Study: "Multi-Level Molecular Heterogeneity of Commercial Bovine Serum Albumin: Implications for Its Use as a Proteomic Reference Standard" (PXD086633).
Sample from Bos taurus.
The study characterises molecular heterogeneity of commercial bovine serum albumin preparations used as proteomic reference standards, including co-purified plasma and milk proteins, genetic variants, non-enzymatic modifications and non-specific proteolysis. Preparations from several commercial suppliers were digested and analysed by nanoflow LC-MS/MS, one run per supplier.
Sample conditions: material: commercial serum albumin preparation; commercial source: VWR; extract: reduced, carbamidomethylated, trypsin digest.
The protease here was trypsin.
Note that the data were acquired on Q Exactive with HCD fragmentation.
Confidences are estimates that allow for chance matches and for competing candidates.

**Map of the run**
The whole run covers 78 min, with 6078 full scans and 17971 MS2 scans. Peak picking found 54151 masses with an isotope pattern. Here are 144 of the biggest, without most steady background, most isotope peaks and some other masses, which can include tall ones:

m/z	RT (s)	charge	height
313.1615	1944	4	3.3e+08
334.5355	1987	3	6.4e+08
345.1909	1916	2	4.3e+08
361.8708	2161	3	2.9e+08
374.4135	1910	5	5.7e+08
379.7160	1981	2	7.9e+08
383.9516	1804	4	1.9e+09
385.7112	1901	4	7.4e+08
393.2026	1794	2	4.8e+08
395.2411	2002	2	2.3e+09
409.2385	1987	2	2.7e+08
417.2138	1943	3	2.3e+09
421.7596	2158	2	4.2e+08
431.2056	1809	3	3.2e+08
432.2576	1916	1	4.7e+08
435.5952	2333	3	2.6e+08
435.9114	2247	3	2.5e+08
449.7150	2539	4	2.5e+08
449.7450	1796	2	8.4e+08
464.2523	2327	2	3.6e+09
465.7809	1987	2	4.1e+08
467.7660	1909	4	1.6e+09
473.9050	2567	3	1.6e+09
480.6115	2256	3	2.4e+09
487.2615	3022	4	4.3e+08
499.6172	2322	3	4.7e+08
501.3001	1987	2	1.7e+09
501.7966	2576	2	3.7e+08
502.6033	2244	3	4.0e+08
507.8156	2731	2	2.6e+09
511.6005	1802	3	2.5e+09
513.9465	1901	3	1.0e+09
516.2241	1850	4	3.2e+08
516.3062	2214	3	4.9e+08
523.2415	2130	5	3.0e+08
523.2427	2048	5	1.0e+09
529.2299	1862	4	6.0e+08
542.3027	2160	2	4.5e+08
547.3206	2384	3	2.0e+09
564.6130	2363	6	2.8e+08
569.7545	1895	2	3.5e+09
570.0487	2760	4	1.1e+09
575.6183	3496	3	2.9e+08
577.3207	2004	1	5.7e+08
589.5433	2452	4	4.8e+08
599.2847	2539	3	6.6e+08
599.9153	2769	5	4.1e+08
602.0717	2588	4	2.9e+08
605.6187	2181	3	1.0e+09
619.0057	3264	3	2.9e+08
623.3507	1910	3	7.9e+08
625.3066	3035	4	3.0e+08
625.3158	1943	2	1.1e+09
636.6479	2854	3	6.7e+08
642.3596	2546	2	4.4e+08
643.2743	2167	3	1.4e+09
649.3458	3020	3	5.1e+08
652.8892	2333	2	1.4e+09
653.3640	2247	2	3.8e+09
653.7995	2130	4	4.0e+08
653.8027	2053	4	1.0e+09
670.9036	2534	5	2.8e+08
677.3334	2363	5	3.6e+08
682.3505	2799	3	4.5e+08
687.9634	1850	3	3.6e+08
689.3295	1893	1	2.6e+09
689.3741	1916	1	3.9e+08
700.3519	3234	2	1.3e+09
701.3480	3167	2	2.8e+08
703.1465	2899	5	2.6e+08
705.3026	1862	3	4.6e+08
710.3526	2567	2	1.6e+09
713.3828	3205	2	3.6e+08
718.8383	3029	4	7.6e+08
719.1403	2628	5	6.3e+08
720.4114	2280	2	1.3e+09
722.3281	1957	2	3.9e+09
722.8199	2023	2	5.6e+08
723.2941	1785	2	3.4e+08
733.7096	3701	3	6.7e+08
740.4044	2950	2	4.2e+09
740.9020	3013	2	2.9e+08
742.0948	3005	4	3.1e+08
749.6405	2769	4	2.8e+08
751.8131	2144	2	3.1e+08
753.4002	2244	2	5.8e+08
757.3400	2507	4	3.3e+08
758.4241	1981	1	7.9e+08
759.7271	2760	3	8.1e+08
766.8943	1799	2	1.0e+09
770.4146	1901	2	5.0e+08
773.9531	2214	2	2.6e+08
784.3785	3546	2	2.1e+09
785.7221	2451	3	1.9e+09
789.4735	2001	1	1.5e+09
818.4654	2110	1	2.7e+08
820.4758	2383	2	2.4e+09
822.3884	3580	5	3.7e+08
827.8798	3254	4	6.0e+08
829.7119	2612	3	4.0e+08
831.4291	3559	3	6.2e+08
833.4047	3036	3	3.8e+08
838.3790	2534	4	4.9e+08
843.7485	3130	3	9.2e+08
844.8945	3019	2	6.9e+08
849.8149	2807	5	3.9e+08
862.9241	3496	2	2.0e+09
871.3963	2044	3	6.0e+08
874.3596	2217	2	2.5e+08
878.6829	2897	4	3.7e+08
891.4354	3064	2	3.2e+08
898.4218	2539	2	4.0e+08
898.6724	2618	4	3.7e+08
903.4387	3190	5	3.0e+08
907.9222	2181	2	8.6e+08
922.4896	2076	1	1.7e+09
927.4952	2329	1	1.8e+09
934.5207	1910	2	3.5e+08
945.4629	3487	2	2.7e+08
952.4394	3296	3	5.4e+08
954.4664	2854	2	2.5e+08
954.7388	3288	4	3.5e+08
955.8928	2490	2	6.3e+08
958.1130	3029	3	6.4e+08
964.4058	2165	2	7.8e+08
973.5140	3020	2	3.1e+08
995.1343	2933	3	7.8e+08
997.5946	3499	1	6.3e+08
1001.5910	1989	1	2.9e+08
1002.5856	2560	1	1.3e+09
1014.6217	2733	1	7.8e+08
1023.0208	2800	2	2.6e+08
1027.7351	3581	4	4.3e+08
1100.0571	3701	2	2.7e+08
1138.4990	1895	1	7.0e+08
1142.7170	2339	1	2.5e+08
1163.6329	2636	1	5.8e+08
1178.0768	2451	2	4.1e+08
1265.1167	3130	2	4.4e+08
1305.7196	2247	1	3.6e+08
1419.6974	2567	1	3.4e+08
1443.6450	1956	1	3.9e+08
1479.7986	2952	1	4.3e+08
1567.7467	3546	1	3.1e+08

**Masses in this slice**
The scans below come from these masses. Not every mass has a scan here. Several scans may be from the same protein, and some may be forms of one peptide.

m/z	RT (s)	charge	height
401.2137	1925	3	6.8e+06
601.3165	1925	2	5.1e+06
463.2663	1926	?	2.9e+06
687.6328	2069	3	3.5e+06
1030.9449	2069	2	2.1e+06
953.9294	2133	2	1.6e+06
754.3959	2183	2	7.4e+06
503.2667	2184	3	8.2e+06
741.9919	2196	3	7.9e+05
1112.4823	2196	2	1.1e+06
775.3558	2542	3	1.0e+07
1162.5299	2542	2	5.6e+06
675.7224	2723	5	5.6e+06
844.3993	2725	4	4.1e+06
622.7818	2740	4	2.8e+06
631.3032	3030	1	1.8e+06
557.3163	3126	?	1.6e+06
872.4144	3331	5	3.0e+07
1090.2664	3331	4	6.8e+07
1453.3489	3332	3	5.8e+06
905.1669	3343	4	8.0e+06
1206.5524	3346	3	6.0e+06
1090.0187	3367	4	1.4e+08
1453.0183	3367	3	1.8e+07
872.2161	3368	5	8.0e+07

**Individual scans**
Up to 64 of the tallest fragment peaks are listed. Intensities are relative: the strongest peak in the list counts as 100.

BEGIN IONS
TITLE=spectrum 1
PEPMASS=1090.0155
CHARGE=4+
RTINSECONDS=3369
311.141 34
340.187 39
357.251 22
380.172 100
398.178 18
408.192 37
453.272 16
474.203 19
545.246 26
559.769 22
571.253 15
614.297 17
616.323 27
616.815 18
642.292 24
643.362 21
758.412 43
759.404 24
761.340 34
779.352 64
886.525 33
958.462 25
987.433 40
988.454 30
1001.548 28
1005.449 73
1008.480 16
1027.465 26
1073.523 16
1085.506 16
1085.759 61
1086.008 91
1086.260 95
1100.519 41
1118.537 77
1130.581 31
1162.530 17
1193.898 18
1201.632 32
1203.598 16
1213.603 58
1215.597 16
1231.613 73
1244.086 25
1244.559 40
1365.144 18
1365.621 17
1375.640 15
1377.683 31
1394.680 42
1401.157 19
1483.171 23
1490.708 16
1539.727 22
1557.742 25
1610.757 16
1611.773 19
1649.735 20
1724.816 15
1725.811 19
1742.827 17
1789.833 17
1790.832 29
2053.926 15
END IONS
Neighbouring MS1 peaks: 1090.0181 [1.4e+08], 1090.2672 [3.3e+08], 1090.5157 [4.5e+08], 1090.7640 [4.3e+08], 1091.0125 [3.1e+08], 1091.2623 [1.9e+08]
First choice: HPYFYAPELLYYANKYNGVFQEC[Carbamidomethyl]C[Carbamidomethyl]QAEDKGAC[Carbamidomethyl]LLPK
How sure: near certain
Protein: Albumin (ALB, P02769)
Ions assigned: 311.141 (internal-YF), 340.187 (internal-PEL), 357.251 (y3), 380.172 (b3-H2O), 398.178 (b3), 408.192 (internal-PYF), 453.272 (internal-PELL), 474.203 (internal-YFY), 545.246 (b4), 559.769 (b9 2+), 571.253 (internal-PYFY), 642.292 (internal-PYFYA), 758.412 (y7), 761.340 (b6-H2O), 779.352 (b6), 886.525 (y8), 987.433 (b8-H2O), 988.454 (y25 3+), 1001.548 (y9), 1005.449 (b8), 1008.480 (b16-H2O 2+), 1027.465 (y17 2+), 1085.506 (precursor-H2O 4+), 1085.759 (precursor-NH3 4+), 1086.008 (precursor-NH3 4+ isotope), 1086.260 (precursor-NH3 4+ 2nd isotope), 1100.519 (b9-H2O), 1118.537 (b9), 1130.581 (y10), 1162.530 (y20 2+), 1201.632 (y11), 1213.603 (b10-H2O), 1231.613 (b10), 1365.144 (y23 2+), 1394.680 (b11), 1539.727 (b12-H2O), 1557.742 (b12), 1610.757 (b13-H2O), 1611.773 (b13-H2O isotope), 1649.735 (y14), 1724.816 (b14-H2O), 1725.811 (b14-NH3), 1742.827 (b14), 1789.833 (y30 2+), 2053.926 (y17)

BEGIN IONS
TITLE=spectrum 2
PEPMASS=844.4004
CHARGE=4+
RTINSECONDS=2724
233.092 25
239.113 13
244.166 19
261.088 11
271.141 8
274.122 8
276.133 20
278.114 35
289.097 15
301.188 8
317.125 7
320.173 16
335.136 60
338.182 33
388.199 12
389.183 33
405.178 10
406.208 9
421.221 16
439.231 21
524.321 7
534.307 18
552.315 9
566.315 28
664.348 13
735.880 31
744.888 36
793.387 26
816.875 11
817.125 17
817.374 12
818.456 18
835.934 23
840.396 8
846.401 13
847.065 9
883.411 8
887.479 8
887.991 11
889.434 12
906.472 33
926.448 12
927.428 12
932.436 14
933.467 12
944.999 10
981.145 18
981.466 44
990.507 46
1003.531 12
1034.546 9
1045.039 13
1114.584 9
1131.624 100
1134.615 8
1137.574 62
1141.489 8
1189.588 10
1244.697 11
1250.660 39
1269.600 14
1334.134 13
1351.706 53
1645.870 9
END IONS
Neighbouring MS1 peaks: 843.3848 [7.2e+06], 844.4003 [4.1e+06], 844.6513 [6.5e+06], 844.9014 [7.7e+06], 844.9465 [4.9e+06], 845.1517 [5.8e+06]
First choice: YNGVFQEC[Carbamidomethyl]C[Carbamidomethyl]QAEDKGAC[Carbamidomethyl]LLPKIETMREK
How sure: near certain
Protein: Albumin (ALB, P02769)
Ions assigned: 261.088 (b2-NH3), 271.141 (internal-NGV), 278.114 (b2), 289.097 (internal-GAC[Carbamidomethyl]), 317.125 (b3-H2O), 335.136 (b3), 388.199 (y6-H2O 2+), 405.178 (internal-FQE), 566.315 (y9 2+), 664.348 (y5), 793.387 (y6), 846.401 (y21 3+), 887.479 (y15 2+), 889.434 (y22 3+), 906.472 (y7), 944.999 (y16 2+), 981.145 (y24 3+), 1034.546 (y8), 1045.039 (y18 2+), 1114.584 (y9-NH3), 1131.624 (y9), 1244.697 (y10), 1645.870 (y14)

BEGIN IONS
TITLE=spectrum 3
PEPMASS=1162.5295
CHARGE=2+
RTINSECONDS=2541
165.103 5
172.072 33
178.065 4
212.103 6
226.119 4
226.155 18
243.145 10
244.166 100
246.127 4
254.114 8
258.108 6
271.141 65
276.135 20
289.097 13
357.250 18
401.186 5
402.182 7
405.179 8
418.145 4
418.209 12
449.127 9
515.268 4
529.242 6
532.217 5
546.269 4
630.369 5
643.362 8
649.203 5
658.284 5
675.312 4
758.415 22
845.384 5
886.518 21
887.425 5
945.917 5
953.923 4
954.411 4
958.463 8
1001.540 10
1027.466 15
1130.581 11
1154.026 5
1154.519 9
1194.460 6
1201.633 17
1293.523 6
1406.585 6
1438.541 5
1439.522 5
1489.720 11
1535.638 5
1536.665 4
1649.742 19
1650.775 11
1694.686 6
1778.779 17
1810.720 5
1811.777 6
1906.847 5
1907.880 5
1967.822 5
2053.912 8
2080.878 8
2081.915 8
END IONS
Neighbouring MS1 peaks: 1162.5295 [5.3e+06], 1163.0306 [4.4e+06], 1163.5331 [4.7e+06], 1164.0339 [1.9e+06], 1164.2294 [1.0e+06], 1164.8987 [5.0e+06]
Relative to scan 1, this peptide measures about 2032.99 Da lighter. The peaks in common include that scan's y7, y8, y9, y10, y11, y14, y17 and y17 2+.
First choice: NGVFQEC[Carbamidomethyl]C[Carbamidomethyl]QAEDKGAC[Carbamidomethyl]LLPK
How sure: near certain
Protein: Albumin (ALB, P02769)
Ions assigned: 172.072 (b2), 226.155 (y2-H2O), 243.145 (a3), 244.166 (y2), 254.114 (b3-NH3), 258.108 (internal-QE), 271.141 (b3), 276.135 (internal-FQ), 289.097 (internal-C[Carbamidomethyl]Q), 357.250 (y3), 401.186 (b4-NH3), 402.182 (internal-GAC[Carbamidomethyl]L), 405.179 (internal-FQE), 418.209 (b4), 449.127 (internal-C[Carbamidomethyl]C[Carbamidomethyl]Q), 529.242 (b5-NH3), 546.269 (b5), 630.369 (y5), 658.284 (b6-NH3), 675.312 (b6), 758.415 (y7), 886.518 (y8), 953.923 (y16 2+), 1001.540 (y9), 1027.466 (y17 2+), 1130.581 (y10), 1154.026 (precursor-NH3 2+), 1154.519 (precursor-NH3 2+ isotope), 1194.460 (b10), 1201.633 (y11), 1438.541 (b12), 1489.720 (y13), 1649.742 (y14), 1694.686 (b15), 1778.779 (y15), 1906.847 (y16), 1967.822 (b17), 2053.912 (y17), 2080.878 (b18)

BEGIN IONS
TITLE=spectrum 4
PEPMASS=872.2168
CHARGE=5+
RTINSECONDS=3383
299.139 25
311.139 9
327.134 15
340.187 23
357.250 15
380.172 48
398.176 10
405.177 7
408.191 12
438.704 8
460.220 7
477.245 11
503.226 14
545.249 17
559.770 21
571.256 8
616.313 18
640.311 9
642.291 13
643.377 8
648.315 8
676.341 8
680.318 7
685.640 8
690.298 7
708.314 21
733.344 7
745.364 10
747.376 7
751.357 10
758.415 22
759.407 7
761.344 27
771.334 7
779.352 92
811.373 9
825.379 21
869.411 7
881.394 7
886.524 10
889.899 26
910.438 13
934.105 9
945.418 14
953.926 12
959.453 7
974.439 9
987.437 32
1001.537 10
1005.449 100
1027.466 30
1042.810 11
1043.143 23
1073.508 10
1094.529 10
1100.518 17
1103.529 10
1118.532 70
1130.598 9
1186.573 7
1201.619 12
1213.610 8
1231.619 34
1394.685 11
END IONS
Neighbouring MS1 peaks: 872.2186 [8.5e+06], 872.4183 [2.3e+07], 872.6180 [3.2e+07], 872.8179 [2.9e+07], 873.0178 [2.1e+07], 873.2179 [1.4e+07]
The same neutral mass as scan 1, in a different charge state and at about the same time. Shared peaks include that scan's b11, y3, y7, y8, y9, y10, y11 and y17 2+.
First choice: HPYFYAPELLYYANKYNGVFQEC[Carbamidomethyl]C[Carbamidomethyl]QAEDKGAC[Carbamidomethyl]LLPK
How sure: near certain
Protein: Albumin (ALB, P02769)
Ions assigned: 299.139 (internal-YY-CO), 311.139 (internal-YF), 327.134 (internal-YY), 340.187 (internal-PEL), 357.250 (y3), 380.172 (b3-H2O), 398.176 (b3), 405.177 (internal-FQE), 408.191 (internal-PYF), 438.704 (b7 2+), 477.245 (internal-YANK), 503.226 (b8 2+), 545.249 (b4), 559.770 (b9 2+), 571.256 (internal-PYFY), 616.313 (b10 2+), 642.291 (internal-PYFYA), 680.318 (a5), 690.298 (b5-H2O), 708.314 (b5), 745.364 (y13 2+), 751.357 (a6), 758.415 (y7), 761.344 (b6-H2O), 779.352 (b6), 825.379 (y14 2+), 881.394 (y15-NH3 2+), 886.524 (y8), 889.899 (y15 2+), 910.438 (y23 3+), 934.105 (y24 3+), 945.418 (y16-NH3 2+), 953.926 (y16 2+), 987.437 (b8-H2O), 1001.537 (y9), 1005.449 (b8), 1027.466 (y17 2+), 1042.810 (y26 3+), 1043.143 (y26 3+ isotope), 1094.529 (b18-NH3 2+), 1100.518 (b9-H2O), 1118.532 (b9), 1130.598 (y10), 1201.619 (y11), 1213.610 (b10-H2O), 1231.619 (b10), 1394.685 (b11)

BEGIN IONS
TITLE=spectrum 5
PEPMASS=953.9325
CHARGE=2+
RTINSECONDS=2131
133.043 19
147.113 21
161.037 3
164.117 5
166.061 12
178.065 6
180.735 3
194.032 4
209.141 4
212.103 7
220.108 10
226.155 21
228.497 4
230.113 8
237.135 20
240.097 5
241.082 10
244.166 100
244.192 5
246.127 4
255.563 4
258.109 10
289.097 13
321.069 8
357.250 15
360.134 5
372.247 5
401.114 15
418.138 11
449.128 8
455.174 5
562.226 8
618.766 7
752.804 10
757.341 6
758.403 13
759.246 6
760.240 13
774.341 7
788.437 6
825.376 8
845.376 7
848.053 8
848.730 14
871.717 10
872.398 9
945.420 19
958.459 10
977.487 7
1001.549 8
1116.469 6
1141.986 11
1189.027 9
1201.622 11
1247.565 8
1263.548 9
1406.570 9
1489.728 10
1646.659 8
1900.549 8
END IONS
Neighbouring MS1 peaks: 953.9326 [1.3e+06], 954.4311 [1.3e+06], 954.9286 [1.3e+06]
Relative to scan 3, this peptide measures about 417.19 Da lighter. Shared peaks include scan 3's y2, y3, y9, y11 and y13.
First choice: QEC[Carbamidomethyl]C[Carbamidomethyl]QAEDKGAC[Carbamidomethyl]LLPK
How sure: very likely
Protein: Albumin (ALB, P02769)
Ions assigned: 133.043 (imm C(cam)), 147.113 (y1), 226.155 (y2-H2O), 230.113 (a2), 240.097 (b2-H2O), 241.082 (b2-NH3), 244.166 (y2), 258.109 (b2), 289.097 (internal-C[Carbamidomethyl]Q), 321.069 (internal-C[Carbamidomethyl]C[Carbamidomethyl]), 357.250 (y3), 360.134 (internal-C[Carbamidomethyl]QA), 401.114 (b3-NH3), 418.138 (b3), 449.128 (internal-C[Carbamidomethyl]C[Carbamidomethyl]Q), 759.246 (b6-H2O), 760.240 (b6-NH3), 825.376 (y14 2+), 945.420 (precursor-NH3 2+), 1001.549 (y9), 1201.622 (y11), 1489.728 (y13), 1646.659 (b14-NH3)

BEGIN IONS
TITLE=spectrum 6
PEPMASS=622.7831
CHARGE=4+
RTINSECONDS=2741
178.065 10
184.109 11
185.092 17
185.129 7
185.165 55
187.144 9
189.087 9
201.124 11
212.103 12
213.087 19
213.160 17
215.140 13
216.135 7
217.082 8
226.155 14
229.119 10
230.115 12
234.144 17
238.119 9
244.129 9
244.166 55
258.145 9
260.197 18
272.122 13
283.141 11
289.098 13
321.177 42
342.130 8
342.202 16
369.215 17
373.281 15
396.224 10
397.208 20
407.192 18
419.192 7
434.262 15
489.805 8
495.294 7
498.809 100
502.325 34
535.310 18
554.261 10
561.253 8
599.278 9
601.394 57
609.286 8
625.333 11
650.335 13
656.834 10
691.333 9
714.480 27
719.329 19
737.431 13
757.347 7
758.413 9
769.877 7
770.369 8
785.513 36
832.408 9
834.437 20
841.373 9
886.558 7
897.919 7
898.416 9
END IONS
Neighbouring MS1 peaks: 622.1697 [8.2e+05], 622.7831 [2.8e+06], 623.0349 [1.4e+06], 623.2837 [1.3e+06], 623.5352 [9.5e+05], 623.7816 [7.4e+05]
First choice: YN[Deamidated]GVFQEC[Carbamidomethyl]C[Carbamidomethyl]QAEDKGAC[Carbamidomethyl]LLPK
How sure: long shot
Protein: Albumin (ALB, P02769), if the peptide is right
Ions assigned: 226.155 (y2-H2O), 244.166 (y2), 656.834 (y12-NH3 2+), 758.413 (y7)

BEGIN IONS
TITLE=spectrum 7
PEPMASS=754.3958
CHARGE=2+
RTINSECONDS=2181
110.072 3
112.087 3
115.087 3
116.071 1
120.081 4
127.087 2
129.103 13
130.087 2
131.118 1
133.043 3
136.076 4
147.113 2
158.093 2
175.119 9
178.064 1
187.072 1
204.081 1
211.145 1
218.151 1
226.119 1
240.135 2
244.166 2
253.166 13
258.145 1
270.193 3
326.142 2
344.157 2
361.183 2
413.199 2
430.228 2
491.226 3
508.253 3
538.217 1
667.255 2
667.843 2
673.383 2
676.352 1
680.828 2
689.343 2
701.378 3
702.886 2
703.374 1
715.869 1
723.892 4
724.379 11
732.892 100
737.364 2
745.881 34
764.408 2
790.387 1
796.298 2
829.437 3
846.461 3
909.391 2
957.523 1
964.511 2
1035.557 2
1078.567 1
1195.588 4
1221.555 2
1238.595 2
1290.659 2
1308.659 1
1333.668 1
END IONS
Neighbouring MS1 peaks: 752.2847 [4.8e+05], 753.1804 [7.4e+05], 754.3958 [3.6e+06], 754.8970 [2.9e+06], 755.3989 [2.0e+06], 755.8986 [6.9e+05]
First choice: LRC[Carbamidomethyl]ASIQK[Carbamyl]FGER
How sure: very likely
Protein: Albumin (ALB, P02769)
Ions assigned: 112.087 (imm R-NH3), 120.081 (imm F), 133.043 (imm C(cam)), 158.093 (y1-NH3), 175.119 (y1), 253.166 (b2-NH3), 270.193 (b2), 344.157 (y3-NH3), 361.183 (y3), 413.199 (b3-NH3), 430.228 (b3), 491.226 (y4-NH3), 508.253 (y4), 673.383 (a6), 689.343 (y11-NH3 2+), 701.378 (b6), 745.881 (precursor-NH3 2+), 790.387 (y6-NH3), 829.437 (b7), 1078.567 (y9), 1238.595 (y10), 1333.668 (b11)

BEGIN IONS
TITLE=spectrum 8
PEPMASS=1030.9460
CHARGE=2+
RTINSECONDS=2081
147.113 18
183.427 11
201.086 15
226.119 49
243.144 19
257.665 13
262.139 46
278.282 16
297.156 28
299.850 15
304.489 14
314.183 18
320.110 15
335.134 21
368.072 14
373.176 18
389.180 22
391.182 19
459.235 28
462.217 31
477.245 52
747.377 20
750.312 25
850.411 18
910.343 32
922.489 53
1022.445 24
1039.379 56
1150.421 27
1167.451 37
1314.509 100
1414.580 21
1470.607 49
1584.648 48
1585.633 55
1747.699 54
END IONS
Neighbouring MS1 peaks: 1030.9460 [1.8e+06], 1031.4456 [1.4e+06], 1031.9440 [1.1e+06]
First choice: ANKYNGVFQEC[Carbamidomethyl]C[Carbamidomethyl]QAEDK
How sure: near certain
Protein: Albumin (ALB, P02769)
Ions assigned: 147.113 (y1), 201.086 (internal-AE), 243.144 (internal-NK), 262.139 (y2), 297.156 (b3-NH3), 314.183 (b3), 335.134 (internal-YNG), 373.176 (y3-H2O), 391.182 (y3), 459.235 (b4-H2O), 462.217 (y4), 477.245 (b4), 747.377 (b7), 750.312 (y6), 910.343 (y7), 1022.445 (precursor-NH3 2+), 1039.379 (y8), 1150.421 (y9-NH3), 1167.451 (y9), 1314.509 (y10), 1470.607 (y12), 1584.648 (y13), 1747.699 (y14)

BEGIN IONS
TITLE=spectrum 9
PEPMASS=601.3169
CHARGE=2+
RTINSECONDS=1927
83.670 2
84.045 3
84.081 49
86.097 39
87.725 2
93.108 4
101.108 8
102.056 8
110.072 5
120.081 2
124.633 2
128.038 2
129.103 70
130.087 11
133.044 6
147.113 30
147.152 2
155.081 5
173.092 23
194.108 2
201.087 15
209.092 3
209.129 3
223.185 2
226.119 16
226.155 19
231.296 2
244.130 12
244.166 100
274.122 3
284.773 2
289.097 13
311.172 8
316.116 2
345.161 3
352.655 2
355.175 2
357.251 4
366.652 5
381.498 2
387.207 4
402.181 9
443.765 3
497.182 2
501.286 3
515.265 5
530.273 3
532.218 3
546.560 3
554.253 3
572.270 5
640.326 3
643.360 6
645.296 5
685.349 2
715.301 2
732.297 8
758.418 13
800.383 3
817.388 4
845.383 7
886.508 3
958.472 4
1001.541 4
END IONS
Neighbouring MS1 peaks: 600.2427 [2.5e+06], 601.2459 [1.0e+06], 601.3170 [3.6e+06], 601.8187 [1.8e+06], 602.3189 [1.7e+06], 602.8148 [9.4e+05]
Against scan 5, the neutral mass is about 705.23 Da lighter. The peaks in common include that scan's y1, y2, y3 and y9.
First choice: AEDKGAC[Carbamidomethyl]LLPK
How sure: near certain
Protein: Albumin (ALB, P02769)
Ions assigned: 84.045 (imm E-H2O), 84.081 (imm K-NH3), 86.097 (imm L/I), 101.108 (imm K), 102.056 (imm E), 129.103 (y1-H2O), 130.087 (y1-NH3), 133.044 (imm C(cam)), 147.113 (y1), 173.092 (a2), 201.087 (b2), 226.155 (y2-H2O), 244.130 (internal-DK), 244.166 (y2), 274.122 (internal-C[Carbamidomethyl]L), 289.097 (internal-GAC[Carbamidomethyl]), 316.116 (b3), 345.161 (internal-AC[Carbamidomethyl]L), 357.251 (y3), 366.652 (b7 2+), 387.207 (internal-C[Carbamidomethyl]LL), 402.181 (internal-GAC[Carbamidomethyl]L), 443.765 (y8 2+), 501.286 (y9 2+), 554.253 (b6-H2O), 572.270 (b6), 732.297 (b7), 758.418 (y7), 817.388 (a8), 845.383 (b8), 886.508 (y8), 958.472 (b9), 1001.541 (y9)

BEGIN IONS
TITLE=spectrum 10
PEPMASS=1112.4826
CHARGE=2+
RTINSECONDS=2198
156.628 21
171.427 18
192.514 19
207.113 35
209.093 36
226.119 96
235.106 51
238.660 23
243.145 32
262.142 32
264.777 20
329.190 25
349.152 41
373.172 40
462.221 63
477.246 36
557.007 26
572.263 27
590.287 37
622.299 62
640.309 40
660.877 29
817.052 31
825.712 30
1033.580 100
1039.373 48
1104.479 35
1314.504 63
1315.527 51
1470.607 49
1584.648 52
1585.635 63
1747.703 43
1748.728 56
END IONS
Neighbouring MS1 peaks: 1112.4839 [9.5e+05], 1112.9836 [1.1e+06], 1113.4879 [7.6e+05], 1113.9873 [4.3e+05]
Compared with scan 8, this peptide measures about 163.07 Da heavier. The peaks in common include that scan's y2, y4, y8, y10, y12, y13 and y14. Shifted by that mass: that scan's b3 to 477.246 (b4 here), b4 to 640.309 (b5 here).
First choice: YANKYNGVFQEC[Carbamidomethyl]C[Carbamidomethyl]QAEDK
How sure: near certain
Protein: Albumin (ALB, P02769)
Ions assigned: 207.113 (a2), 235.106 (b2), 243.145 (internal-NK), 262.142 (y2), 349.152 (b3), 373.172 (y3-H2O), 462.221 (y4), 477.246 (b4), 572.263 (y5-H2O), 590.287 (y5), 622.299 (b5-H2O), 640.309 (b5), 1039.373 (y8), 1314.504 (y10), 1470.607 (y12), 1584.648 (y13), 1747.703 (y14)

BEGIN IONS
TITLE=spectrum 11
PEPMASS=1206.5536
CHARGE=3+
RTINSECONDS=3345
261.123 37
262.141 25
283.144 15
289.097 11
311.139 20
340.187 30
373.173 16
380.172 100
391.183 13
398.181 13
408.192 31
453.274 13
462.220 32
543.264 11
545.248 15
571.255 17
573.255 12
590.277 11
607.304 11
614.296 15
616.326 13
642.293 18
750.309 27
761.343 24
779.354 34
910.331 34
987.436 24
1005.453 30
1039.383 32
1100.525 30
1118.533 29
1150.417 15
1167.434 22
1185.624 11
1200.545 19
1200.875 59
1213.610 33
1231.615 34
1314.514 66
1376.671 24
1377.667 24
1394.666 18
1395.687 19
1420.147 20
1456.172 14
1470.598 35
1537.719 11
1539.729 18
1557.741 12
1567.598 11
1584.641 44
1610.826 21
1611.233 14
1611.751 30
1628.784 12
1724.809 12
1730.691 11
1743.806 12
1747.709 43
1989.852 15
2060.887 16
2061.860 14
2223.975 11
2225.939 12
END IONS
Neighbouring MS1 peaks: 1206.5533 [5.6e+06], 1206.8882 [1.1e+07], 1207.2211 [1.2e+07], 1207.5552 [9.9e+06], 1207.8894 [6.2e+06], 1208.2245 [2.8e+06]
Against scan 1, this peptide measures about 739.39 Da lighter. Recurring here: that scan's b3, b4, b6, b8, b9, b10, b11 and b12. Moved by the same mass, divided by the ion's charge: scan 1's y10 to 391.183 (y3 here), y14 to 910.331 (y7 here), y17 to 1314.514 (y10 here), y30 2+ to 1420.147 (y23 2+ here).
First choice: HPYFYAPELLYYANKYNGVFQEC[Carbamidomethyl]C[Carbamidomethyl]QAEDK
How sure: near certain
Protein: Albumin (ALB, P02769)
Ions assigned: 261.123 (internal-PY), 262.141 (y2), 283.144 (internal-YF-CO), 289.097 (internal-C[Carbamidomethyl]Q), 311.139 (internal-YF), 340.187 (internal-PEL), 373.173 (y3-H2O), 380.172 (b3-H2O), 391.183 (y3), 398.181 (b3), 408.192 (internal-PYF), 453.274 (internal-PELL), 462.220 (y4), 545.248 (b4), 571.255 (internal-PYFY), 573.255 (y5-NH3), 590.277 (y5), 607.304 (b10-H2O 2+), 642.293 (internal-PYFYA), 750.309 (y6), 761.343 (b6-H2O), 779.354 (b6), 910.331 (y7), 987.436 (b8-H2O), 1005.453 (b8), 1039.383 (y8), 1100.525 (b9-H2O), 1118.533 (b9), 1150.417 (y9-NH3), 1167.434 (y9), 1200.545 (precursor-H2O 3+), 1200.875 (precursor-NH3 3+), 1213.610 (b10-H2O), 1231.615 (b10), 1314.514 (y10), 1376.671 (b11-H2O), 1377.667 (b11-H2O isotope), 1394.666 (b11), 1420.147 (y23 2+), 1470.598 (y12), 1539.729 (b12-H2O), 1557.741 (b12), 1567.598 (y13-NH3), 1584.641 (y13), 1628.784 (b13), 1724.809 (b14-H2O), 1730.691 (y14-NH3), 1747.709 (y14), 1989.852 (y16), 2060.887 (y17), 2223.975 (y18)

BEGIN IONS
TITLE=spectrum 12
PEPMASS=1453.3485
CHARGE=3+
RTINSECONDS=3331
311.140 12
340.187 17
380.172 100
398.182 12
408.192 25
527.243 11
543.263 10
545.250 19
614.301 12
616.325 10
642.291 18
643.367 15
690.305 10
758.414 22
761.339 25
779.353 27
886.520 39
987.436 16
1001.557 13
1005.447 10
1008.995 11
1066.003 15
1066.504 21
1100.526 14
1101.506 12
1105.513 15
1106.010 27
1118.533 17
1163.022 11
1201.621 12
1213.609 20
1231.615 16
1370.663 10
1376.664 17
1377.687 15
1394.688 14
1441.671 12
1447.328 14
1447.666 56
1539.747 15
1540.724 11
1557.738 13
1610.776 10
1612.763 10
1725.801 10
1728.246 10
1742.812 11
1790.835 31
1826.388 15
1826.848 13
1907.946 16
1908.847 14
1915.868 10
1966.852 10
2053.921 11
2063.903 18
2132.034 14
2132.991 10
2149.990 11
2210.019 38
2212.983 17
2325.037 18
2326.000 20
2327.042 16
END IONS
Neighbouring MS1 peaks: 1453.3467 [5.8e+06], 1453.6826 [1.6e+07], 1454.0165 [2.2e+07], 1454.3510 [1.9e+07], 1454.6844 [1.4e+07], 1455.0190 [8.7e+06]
Compared with scan 4, this peptide measures about 0.98 Da heavier. The peaks in common include that scan's b8, b9, b10, b11, y7, y8, y9 and y11.
First choice: HPYFYAPELLYYANKYN[Deamidated]GVFQEC[Carbamidomethyl]C[Carbamidomethyl]QAEDKGAC[Carbamidomethyl]LLPK
How sure: very likely
Protein: Albumin (ALB, P02769)
Ions assigned: 311.140 (internal-YF), 340.187 (internal-PEL), 380.172 (b3-H2O), 398.182 (b3), 408.192 (internal-PYF), 527.243 (b4-H2O), 545.250 (b4), 642.291 (internal-PYFYA), 690.305 (b5-H2O), 758.414 (y7), 761.339 (b6-H2O), 779.353 (b6), 886.520 (y8), 987.436 (b8-H2O), 1001.557 (y9), 1005.447 (b8), 1008.995 (b16-NH3 2+), 1066.003 (b17-H2O 2+), 1066.504 (b17-NH3 2+), 1100.526 (b9-H2O), 1105.513 (y19 2+), 1106.010 (y19 2+ isotope), 1118.533 (b9), 1163.022 (y20 2+), 1201.621 (y11), 1213.609 (b10-H2O), 1231.615 (b10), 1376.664 (b11-H2O), 1394.688 (b11), 1447.328 (precursor-H2O 3+), 1447.666 (precursor-NH3 3+), 1539.747 (b12-H2O), 1557.738 (b12), 1610.776 (b13-H2O), 1725.801 (b14-NH3), 1728.246 (b28-NH3 2+), 1742.812 (b14), 2053.921 (y17), 2210.019 (y19), 2325.037 (y20)

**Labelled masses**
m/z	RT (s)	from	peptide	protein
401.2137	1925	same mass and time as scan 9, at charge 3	AEDKGAC[Carbamidomethyl]LLPK	ALB
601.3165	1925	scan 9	AEDKGAC[Carbamidomethyl]LLPK	ALB
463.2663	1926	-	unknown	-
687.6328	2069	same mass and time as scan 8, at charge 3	ANKYNGVFQEC[Carbamidomethyl]C[Carbamidomethyl]QAEDK	ALB
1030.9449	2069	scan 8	ANKYNGVFQEC[Carbamidomethyl]C[Carbamidomethyl]QAEDK	ALB
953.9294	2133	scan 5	QEC[Carbamidomethyl]C[Carbamidomethyl]QAEDKGAC[Carbamidomethyl]LLPK	ALB
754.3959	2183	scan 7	LRC[Carbamidomethyl]ASIQK[Carbamyl]FGER	ALB
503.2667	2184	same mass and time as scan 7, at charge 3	LRC[Carbamidomethyl]ASIQK[Carbamyl]FGER	ALB
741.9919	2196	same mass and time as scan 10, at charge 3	YANKYNGVFQEC[Carbamidomethyl]C[Carbamidomethyl]QAEDK	ALB
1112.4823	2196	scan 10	YANKYNGVFQEC[Carbamidomethyl]C[Carbamidomethyl]QAEDK	ALB
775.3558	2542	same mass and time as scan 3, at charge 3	NGVFQEC[Carbamidomethyl]C[Carbamidomethyl]QAEDKGAC[Carbamidomethyl]LLPK	ALB
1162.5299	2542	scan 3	NGVFQEC[Carbamidomethyl]C[Carbamidomethyl]QAEDKGAC[Carbamidomethyl]LLPK	ALB
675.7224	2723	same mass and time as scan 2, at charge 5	YNGVFQEC[Carbamidomethyl]C[Carbamidomethyl]QAEDKGAC[Carbamidomethyl]LLPKIETMREK	ALB
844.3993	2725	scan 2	YNGVFQEC[Carbamidomethyl]C[Carbamidomethyl]QAEDKGAC[Carbamidomethyl]LLPKIETMREK	ALB
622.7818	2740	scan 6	YN[Deamidated]GVFQEC[Carbamidomethyl]C[Carbamidomethyl]QAEDKGAC[Carbamidomethyl]LLPK (only a guess)	ALB, if the peptide is right
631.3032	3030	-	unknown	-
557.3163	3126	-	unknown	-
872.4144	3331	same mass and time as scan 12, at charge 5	HPYFYAPELLYYANKYN[Deamidated]GVFQEC[Carbamidomethyl]C[Carbamidomethyl]QAEDKGAC[Carbamidomethyl]LLPK	ALB
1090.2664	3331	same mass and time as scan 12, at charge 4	HPYFYAPELLYYANKYN[Deamidated]GVFQEC[Carbamidomethyl]C[Carbamidomethyl]QAEDKGAC[Carbamidomethyl]LLPK	ALB
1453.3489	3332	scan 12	HPYFYAPELLYYANKYN[Deamidated]GVFQEC[Carbamidomethyl]C[Carbamidomethyl]QAEDKGAC[Carbamidomethyl]LLPK	ALB
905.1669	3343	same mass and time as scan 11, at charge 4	HPYFYAPELLYYANKYNGVFQEC[Carbamidomethyl]C[Carbamidomethyl]QAEDK	ALB
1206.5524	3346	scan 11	HPYFYAPELLYYANKYNGVFQEC[Carbamidomethyl]C[Carbamidomethyl]QAEDK	ALB
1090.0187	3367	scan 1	HPYFYAPELLYYANKYNGVFQEC[Carbamidomethyl]C[Carbamidomethyl]QAEDKGAC[Carbamidomethyl]LLPK	ALB
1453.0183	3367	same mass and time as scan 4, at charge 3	HPYFYAPELLYYANKYNGVFQEC[Carbamidomethyl]C[Carbamidomethyl]QAEDKGAC[Carbamidomethyl]LLPK	ALB
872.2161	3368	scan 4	HPYFYAPELLYYANKYNGVFQEC[Carbamidomethyl]C[Carbamidomethyl]QAEDKGAC[Carbamidomethyl]LLPK	ALB

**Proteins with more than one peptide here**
- Scans 1, 2, 3, 4, 5, 7, 8, 9, 10, 11 and 12: 9 peptides of Albumin (ALB, P02769). These scans cover residues 169-211 and 221-232 of its 607 residues. Scan 6 may belong here too.